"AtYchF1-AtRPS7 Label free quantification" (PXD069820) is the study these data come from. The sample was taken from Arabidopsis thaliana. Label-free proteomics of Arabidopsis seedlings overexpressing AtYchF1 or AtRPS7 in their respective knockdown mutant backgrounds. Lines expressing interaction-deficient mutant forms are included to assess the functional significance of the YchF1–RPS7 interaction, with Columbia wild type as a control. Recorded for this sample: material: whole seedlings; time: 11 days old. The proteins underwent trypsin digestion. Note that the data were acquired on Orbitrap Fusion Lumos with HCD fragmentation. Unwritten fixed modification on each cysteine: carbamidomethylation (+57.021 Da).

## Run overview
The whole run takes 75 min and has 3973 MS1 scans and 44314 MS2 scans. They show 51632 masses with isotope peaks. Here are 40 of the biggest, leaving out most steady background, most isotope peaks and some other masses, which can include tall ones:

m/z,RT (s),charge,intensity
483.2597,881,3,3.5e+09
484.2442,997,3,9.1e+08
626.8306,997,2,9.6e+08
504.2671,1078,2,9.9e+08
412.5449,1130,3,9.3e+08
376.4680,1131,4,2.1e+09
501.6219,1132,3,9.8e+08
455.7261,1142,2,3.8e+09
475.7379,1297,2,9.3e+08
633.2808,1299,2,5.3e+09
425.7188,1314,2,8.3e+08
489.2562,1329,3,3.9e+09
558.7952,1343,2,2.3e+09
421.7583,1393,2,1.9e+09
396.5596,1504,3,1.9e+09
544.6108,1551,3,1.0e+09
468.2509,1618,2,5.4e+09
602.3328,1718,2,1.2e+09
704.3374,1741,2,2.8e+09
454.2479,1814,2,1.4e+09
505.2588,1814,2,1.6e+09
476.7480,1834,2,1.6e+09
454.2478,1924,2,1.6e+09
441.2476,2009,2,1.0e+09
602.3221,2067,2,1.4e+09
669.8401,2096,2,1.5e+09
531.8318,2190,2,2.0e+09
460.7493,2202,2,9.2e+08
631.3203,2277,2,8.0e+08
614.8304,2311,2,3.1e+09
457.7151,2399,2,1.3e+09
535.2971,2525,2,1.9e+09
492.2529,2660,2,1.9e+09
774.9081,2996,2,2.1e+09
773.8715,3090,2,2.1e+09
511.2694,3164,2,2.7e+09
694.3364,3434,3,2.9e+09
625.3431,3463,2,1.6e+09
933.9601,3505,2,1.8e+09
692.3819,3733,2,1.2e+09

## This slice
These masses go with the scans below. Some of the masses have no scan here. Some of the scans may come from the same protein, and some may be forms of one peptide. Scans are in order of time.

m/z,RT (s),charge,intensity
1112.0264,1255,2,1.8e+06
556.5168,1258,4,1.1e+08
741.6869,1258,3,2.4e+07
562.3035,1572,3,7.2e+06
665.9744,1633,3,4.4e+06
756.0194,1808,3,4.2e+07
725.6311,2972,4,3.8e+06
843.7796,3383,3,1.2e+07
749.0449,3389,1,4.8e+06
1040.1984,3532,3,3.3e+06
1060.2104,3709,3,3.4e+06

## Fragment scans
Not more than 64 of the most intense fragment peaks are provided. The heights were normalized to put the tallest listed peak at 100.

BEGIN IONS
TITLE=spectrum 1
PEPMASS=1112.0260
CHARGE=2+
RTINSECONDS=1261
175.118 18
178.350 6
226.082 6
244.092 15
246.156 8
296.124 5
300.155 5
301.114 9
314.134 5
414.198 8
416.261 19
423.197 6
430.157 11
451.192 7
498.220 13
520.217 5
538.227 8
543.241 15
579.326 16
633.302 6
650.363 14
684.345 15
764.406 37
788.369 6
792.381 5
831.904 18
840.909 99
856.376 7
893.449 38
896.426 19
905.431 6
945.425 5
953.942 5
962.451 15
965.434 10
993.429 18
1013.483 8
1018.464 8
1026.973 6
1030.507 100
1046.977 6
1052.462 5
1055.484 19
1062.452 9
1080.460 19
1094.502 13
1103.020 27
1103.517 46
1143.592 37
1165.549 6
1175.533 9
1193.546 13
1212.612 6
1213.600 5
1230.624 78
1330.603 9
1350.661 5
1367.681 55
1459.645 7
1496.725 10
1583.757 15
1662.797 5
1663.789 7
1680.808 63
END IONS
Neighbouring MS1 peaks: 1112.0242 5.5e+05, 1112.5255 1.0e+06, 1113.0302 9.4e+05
Annotation:
- 175.118: y1
- 246.156: y2
- 416.261: y4
- 579.326: y5
- 650.363: y6
- 764.406: y7
- 893.449: y8
- 1030.507: y9
- 1143.592: y10
- 1230.624: y11
- 1367.681: y12
- 684.345: y12^2
- 1496.725: y13
- 1583.757: y14
- 792.381: y14^2
- 1680.808: y15
- 840.909: y15^2
- 905.431: y16^2
- 962.451: y17^2
- 1026.973: y18^2
- 1055.484: y19^2
- 300.155: b3
- 414.198: b4
- 543.241: b5
- 856.376: b8
- 993.429: b9
- 1080.460: b10
- 1193.546: b11
- 1330.603: b12
- 1459.645: b13
- 1013.483: y9-NH3
- 1212.612: y11-H2O
- 1213.600: y11-NH3
- 1350.661: y12-NH3
- 1662.797: y15-H2O
- 1663.789: y15-NH3
- 831.904: y15-H2O^2
- 896.426: y16-H2O^2
- 953.942: y17-NH3^2
- 1018.464: y18-NH3^2
- 1046.977: y19-NH3^2
- 1062.452: b10-H2O
- 1175.533: b11-H2O
- 965.434: a9
- 1052.462: a10
- 1165.549: a11
- 1103.020: parent-H2O^2
- 1103.517: parent-NH3^2
- 226.082: EN-H2O internal
- 244.092: EN internal
- 296.124: EPS-H2O internal
- 301.114: GEN internal
- 314.134: EPS internal
- 430.157: GENE internal
- 451.192: PSEH internal
- 538.227: PSEHS internal
Best match: IGENEPSEHSIHENAYGLAR, probability 0.99
Source protein: Fructose-bisphosphate aldolase 8, cytosolic (FBA8, Q9LF98)

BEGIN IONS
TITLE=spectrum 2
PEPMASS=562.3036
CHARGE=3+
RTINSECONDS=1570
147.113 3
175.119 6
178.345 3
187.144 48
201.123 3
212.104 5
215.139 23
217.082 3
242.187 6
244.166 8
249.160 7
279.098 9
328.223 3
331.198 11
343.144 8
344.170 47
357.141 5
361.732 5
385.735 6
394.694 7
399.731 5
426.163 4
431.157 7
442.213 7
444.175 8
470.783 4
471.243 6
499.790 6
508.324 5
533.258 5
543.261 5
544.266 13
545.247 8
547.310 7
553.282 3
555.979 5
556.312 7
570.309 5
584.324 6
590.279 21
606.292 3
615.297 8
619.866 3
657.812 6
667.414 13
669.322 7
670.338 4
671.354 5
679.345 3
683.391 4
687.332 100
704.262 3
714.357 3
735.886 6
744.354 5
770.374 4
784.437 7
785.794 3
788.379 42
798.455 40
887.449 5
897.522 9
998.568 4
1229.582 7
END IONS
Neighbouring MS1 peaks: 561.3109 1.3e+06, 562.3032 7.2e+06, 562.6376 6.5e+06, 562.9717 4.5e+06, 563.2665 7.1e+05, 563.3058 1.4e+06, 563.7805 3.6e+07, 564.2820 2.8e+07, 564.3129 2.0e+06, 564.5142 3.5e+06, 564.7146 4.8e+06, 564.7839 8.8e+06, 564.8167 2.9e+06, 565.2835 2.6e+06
Annotation:
- 147.113: y1
- 244.166: y2
- 331.198: y3
- 533.258: y5
- 590.279: y6
- 687.332: y7
- 344.170: y7^2
- 788.379: y8
- 394.694: y8^2
- 887.449: y9
- 1229.582: y12
- 615.297: y12^2
- 679.345: y13^2
- 735.886: y14^2
- 215.139: b2
- 328.223: b3
- 667.414: b6
- 798.455: b7
- 399.731: b7^2
- 897.522: b8
- 998.568: b9
- 499.790: b9^2
- 669.322: y7-H2O
- 770.374: y8-H2O
- 606.292: y12-H2O^2
- 670.338: y13-H2O^2
- 187.144: a2
- 201.123: VT internal
- 212.104: PN internal
- 242.187: LK internal
- 343.144: PNM internal
- 357.141: PGSD internal
- 442.213: PNMV internal
- 444.175: PGSDS internal
- 543.261: PNMVT internal
Best match: TLLKPNMVTPGSDSPK, probability 0.99
Source protein: Fructose-bisphosphate aldolase 8, cytosolic (FBA8, Q9LF98) (or a close relative)

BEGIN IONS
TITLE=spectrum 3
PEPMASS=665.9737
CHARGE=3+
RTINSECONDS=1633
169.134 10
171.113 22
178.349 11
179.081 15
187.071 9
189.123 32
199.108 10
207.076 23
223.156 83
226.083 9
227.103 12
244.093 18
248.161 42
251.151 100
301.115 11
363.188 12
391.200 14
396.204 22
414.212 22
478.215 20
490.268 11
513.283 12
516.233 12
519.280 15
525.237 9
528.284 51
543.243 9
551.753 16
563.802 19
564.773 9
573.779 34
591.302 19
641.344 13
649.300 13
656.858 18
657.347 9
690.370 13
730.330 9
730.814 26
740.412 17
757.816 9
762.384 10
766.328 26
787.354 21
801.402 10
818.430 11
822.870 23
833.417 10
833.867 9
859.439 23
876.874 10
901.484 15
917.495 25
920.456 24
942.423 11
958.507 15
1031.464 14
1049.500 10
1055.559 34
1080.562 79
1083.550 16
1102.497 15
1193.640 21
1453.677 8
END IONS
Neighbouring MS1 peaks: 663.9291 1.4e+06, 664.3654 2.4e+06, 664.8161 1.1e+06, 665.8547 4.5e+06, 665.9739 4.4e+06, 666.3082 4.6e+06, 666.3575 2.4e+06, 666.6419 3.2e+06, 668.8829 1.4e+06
Relative to scan 1, the neutral mass is about 227.14 Da lighter. The peaks in common include scan 1's b5. Shifted by that mass: scan 1's y4 to 189.123 (y2 here), y15 to 1453.677 (y13 here).
Annotation:
- 189.123: y2
- 1453.677: y13
- 171.113: b2
- 543.243: b5
- 730.330: b13^2
- 787.354: b14^2
- 822.870: b15^2
- 525.237: b5-H2O
Best match: IGENEPSEHSIHENAYGL, probability 0.85
Source protein: Fructose-bisphosphate aldolase 8, cytosolic (FBA8, Q9LF98)

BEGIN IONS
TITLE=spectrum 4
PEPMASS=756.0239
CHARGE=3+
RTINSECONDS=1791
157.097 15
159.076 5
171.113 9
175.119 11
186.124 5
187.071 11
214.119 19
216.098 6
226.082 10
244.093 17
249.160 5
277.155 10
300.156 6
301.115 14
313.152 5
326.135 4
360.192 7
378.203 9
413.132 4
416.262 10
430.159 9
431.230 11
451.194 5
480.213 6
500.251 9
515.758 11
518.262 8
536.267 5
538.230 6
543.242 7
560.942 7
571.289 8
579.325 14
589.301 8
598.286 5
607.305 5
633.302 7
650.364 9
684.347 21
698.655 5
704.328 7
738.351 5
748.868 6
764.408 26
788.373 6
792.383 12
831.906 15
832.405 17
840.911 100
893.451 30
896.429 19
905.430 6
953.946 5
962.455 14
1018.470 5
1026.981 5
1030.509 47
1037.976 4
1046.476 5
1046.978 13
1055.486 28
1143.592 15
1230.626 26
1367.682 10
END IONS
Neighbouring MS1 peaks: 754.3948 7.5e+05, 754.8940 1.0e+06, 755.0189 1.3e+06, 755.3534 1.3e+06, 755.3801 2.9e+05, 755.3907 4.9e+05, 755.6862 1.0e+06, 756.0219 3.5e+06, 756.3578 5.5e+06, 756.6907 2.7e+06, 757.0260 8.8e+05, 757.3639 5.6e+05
Compared with scan 1, the neutral mass is about 43.01 Da heavier. Recurring here: scan 1's y12, y12^2, y14^2, y15^2, y16^2, y17^2, y18^2 and y19^2.
Annotation:
- 175.119: y1
- 416.262: y4
- 579.325: y5
- 650.364: y6
- 764.408: y7
- 893.451: y8
- 1030.509: y9
- 515.758: y9^2
- 1143.592: y10
- 1230.626: y11
- 1367.682: y12
- 684.347: y12^2
- 748.868: y13^2
- 792.383: y14^2
- 840.911: y15^2
- 905.430: y16^2
- 962.455: y17^2
- 1026.981: y18^2
- 1055.486: y19^2
- 157.097: b1
- 214.119: b2
- 1046.476: b19^2
- 607.305: y11-NH3^2
- 831.906: y15-H2O^2
- 896.429: y16-H2O^2
- 953.946: y17-NH3^2
- 1018.470: y18-NH3^2
- 1046.978: y19-NH3^2
- 186.124: a2
- 159.076: GE-CO internal
- 171.113: GL internal
- 187.071: GE internal
- 216.098: EN-CO internal
- 226.082: EN-H2O internal
- 244.093: EN internal
- 301.115: GEN internal
- 430.159: GENE internal
- 451.194: PSEH internal
- 538.230: PSEHS internal
- 832.405: y15-H2O^2 isotope
Best match: (carb)-IGENEPSEHSIHENAYGLAR, probability 0.85
Source protein: Fructose-bisphosphate aldolase 8, cytosolic (FBA8, Q9LF98)

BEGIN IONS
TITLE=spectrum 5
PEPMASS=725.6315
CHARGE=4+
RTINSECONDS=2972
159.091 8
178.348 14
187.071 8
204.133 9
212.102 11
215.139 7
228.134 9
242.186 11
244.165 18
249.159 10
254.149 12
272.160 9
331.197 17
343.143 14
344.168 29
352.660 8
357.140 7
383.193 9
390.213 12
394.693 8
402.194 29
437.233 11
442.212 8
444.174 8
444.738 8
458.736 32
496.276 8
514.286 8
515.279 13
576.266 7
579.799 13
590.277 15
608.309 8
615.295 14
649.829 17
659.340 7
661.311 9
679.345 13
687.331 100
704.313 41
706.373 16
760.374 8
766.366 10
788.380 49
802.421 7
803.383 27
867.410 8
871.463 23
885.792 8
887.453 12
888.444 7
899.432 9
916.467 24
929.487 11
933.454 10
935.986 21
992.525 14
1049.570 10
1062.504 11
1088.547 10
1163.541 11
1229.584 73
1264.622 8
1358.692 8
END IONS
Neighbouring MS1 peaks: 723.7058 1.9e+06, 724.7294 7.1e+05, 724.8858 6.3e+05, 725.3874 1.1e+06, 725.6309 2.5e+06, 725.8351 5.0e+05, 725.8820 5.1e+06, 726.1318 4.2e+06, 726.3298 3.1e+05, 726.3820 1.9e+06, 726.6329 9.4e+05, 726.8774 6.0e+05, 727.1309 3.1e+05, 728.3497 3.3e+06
Compared with scan 2, this peptide measures about 1214.61 Da heavier. The peaks in common include scan 2's y7, y7^2, y8, y8^2, y9, y12, y12^2 and y13^2.
Annotation:
- 244.165: y2
- 331.197: y3
- 590.277: y6
- 687.331: y7
- 344.168: y7^2
- 788.380: y8
- 394.693: y8^2
- 887.453: y9
- 1229.584: y12
- 615.295: y12^2
- 679.345: y13^2
- 871.463: y17^2
- 935.986: y18^2
- 992.525: y19^2
- 228.134: b2
- 704.313: b6
- 352.660: b6^2
- 803.383: b7
- 402.194: b7^2
- 916.467: b8
- 458.736: b8^2
- 515.279: b9^2
- 579.799: b10^2
- 608.309: b11^2
- 649.829: b12-H2O^2
- 706.373: b13-H2O^2
- 187.071: EG internal
- 212.102: PN internal
- 215.139: TL internal
- 242.186: LK internal
- 254.149: GTL-H2O internal
- 272.160: GTL internal
- 343.143: PNM internal
- 357.140: PGSD internal
- 442.212: PNMV internal
- 444.174: PGSDS internal
Best match: (carb)-ALSDHHVLLEGTLLKPNMVTPGSDSPK, probability 0.85
Source protein: Fructose-bisphosphate aldolase 8, cytosolic (FBA8, Q9LF98)

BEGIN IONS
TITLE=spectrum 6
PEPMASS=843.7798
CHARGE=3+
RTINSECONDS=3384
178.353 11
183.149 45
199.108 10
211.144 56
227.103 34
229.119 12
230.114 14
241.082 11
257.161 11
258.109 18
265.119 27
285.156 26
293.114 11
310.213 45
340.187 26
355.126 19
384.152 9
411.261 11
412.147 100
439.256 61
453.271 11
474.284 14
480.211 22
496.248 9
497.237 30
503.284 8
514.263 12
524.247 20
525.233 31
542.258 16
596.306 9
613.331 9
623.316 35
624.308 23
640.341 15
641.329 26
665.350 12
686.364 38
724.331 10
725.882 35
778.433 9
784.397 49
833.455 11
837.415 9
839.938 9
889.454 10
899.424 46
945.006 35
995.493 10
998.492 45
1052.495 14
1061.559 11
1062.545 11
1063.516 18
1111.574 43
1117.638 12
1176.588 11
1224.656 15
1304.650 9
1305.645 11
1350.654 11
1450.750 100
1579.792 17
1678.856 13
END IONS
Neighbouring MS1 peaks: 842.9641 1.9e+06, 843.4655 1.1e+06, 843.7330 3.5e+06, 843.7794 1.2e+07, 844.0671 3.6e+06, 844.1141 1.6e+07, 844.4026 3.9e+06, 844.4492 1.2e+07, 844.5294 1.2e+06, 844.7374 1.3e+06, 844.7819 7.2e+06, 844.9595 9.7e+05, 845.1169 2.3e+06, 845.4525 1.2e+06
Annotation:
- 503.284: y4
- 640.341: y5
- 784.397: y7
- 899.424: y8
- 998.492: y9
- 1111.574: y10
- 1224.656: y11
- 1450.750: y13
- 725.882: y13^2
- 1579.792: y14
- 1678.856: y15
- 839.938: y15^2
- 945.006: y17^2
- 258.109: b2
- 542.258: b5
- 641.329: b6
- 257.161: y2-H2O
- 241.082: b2-NH3
- 355.126: b3-NH3
- 412.147: b4-NH3
- 524.247: b5-H2O
- 525.233: b5-NH3
- 623.316: b6-H2O
- 833.455: b8-H2O
- 1061.559: b10-H2O
- 1062.545: b10-NH3
- 230.114: a2
- 514.263: a5
- 613.331: a6
- 183.149: PI-CO internal
- 199.108: EP-CO internal
- 211.144: PI internal
- 227.103: EP internal
- 229.119: VE internal
- 285.156: NGL internal
- 310.213: LVP internal
- 340.187: PEI internal
- 439.256: PIVE internal
- 453.271: PEIL internal
- 665.350: PIVEPE internal
Best match: QENGLVPIVEPEILVDGSHDIQK, probability 0.99
Source protein: Fructose-bisphosphate aldolase 8, cytosolic (FBA8, Q9LF98) (or a close relative)

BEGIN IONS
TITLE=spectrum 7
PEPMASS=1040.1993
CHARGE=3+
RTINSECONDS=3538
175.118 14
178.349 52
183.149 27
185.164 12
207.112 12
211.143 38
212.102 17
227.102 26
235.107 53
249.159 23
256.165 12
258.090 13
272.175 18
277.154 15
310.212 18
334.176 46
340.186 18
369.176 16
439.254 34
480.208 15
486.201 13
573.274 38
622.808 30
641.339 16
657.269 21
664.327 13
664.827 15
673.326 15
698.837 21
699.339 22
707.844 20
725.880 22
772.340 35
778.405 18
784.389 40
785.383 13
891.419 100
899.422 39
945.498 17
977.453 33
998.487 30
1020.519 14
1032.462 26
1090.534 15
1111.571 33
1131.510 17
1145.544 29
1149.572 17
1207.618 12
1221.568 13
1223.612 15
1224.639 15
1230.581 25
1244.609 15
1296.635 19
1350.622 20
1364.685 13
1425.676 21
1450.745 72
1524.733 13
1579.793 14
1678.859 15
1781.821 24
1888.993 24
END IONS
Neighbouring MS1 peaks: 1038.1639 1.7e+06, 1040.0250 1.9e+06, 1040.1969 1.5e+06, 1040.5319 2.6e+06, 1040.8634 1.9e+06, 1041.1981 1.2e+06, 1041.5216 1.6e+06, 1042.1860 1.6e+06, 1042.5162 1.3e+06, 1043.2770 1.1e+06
Annotation:
- 784.389: y7
- 899.422: y8
- 998.487: y9
- 1111.571: y10
- 1450.745: y13
- 725.880: y13^2
- 1579.793: y14
- 1678.859: y15
- 1888.993: y17
- 235.107: b2
- 334.176: b3
- 1131.510: b10
- 1230.581: b11
- 1207.618: y11-NH3
- 207.112: a2
- 310.212: LVP internal
- 340.186: PEI internal
- 439.254: PIVE internal
Best match: YAVICQEN(-nh3)GLVPIVEPEILVDGSHDIQK, probability 0.20 or YAVICQ(-nh3)ENGLVPIVEPEILVDGSHDIQK, probability 0.15
Source protein: Fructose-bisphosphate aldolase 8, cytosolic (FBA8, Q9LF98) (or a close relative), if the peptide is right

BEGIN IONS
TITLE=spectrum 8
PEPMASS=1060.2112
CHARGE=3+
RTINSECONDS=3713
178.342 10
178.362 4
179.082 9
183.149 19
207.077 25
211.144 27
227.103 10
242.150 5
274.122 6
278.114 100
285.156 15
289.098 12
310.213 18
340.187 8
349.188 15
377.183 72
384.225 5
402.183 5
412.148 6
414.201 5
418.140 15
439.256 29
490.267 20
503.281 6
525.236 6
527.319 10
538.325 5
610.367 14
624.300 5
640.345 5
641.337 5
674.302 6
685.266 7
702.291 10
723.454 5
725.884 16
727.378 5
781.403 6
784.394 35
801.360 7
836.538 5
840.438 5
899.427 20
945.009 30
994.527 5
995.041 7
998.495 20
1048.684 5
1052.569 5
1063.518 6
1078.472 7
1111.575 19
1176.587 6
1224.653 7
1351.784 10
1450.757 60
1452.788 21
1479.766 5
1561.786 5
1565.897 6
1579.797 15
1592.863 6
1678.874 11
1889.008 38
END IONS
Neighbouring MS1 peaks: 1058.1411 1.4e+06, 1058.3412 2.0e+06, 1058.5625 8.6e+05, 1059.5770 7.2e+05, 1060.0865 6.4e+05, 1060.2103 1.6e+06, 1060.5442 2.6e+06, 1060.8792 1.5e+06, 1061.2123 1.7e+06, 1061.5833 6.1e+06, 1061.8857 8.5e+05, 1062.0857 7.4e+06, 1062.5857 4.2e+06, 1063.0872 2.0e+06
Against scan 6, this peptide measures about 649.29 Da heavier. Shared peaks include that scan's y9, y10, y11, y13, y13^2, y14, y15 and y17^2.
Annotation:
- 503.281: y4
- 640.345: y5
- 727.378: y6
- 784.394: y7
- 899.427: y8
- 998.495: y9
- 1111.575: y10
- 1224.653: y11
- 1450.757: y13
- 725.884: y13^2
- 1579.797: y14
- 1678.874: y15
- 1889.008: y17
- 945.009: y17^2
- 994.527: y18^2
- 207.077: b1
- 278.114: b2
- 377.183: b3
- 490.267: b4
- 1078.472: b9
- 1561.786: y14-H2O
- 781.403: y14-H2O^2
- 179.082: a1
- 349.188: a3
- 183.149: PI-CO internal
- 211.144: PI internal
- 227.103: EP internal
- 242.150: IQ internal
- 274.122: IC internal
- 285.156: NGL internal
- 289.098: CQ internal
- 310.213: LVP internal
- 340.187: PEI internal
- 384.225: NGLV internal
- 402.183: ICQ internal
- 414.201: ENGL internal
- 418.140: CQE internal
- 439.256: PIVE internal
Best match: (carb)-YAVICQENGLVPIVEPEILVDGSHDIQK, probability 0.90
Source protein: Fructose-bisphosphate aldolase 8, cytosolic (FBA8, Q9LF98) (or a close relative)

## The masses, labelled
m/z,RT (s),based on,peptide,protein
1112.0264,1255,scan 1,IGENEPSEHSIHENAYGLAR,FBA8
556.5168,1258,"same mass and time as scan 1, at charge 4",IGENEPSEHSIHENAYGLAR,FBA8
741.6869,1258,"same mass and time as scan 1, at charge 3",IGENEPSEHSIHENAYGLAR,FBA8
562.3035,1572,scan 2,TLLKPNMVTPGSDSPK,FBA8 (or a close relative)
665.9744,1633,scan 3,IGENEPSEHSIHENAYGL,FBA8
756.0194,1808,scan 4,(carb)-IGENEPSEHSIHENAYGLAR,FBA8
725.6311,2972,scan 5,(carb)-ALSDHHVLLEGTLLKPNMVTPGSDSPK,FBA8
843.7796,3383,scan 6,QENGLVPIVEPEILVDGSHDIQK,FBA8 (or a close relative)
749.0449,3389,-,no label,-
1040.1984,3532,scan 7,YAVICQEN(-nh3)GLVPIVEPEILVDGSHDIQK (only a guess),"FBA8 (or a close relative), if the peptide is right"
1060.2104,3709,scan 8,(carb)-YAVICQENGLVPIVEPEILVDGSHDIQK,FBA8 (or a close relative)

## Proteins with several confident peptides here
- Scans 1, 2, 3, 4, 5, 6 and 8: 6 peptides of Fructose-bisphosphate aldolase 8, cytosolic (FBA8, Q9LF98). These scans cover residues 149-196 and 211-237 of its 358 residues. 3 of the peptides could also come from a close relative. Scan 7 may belong here too.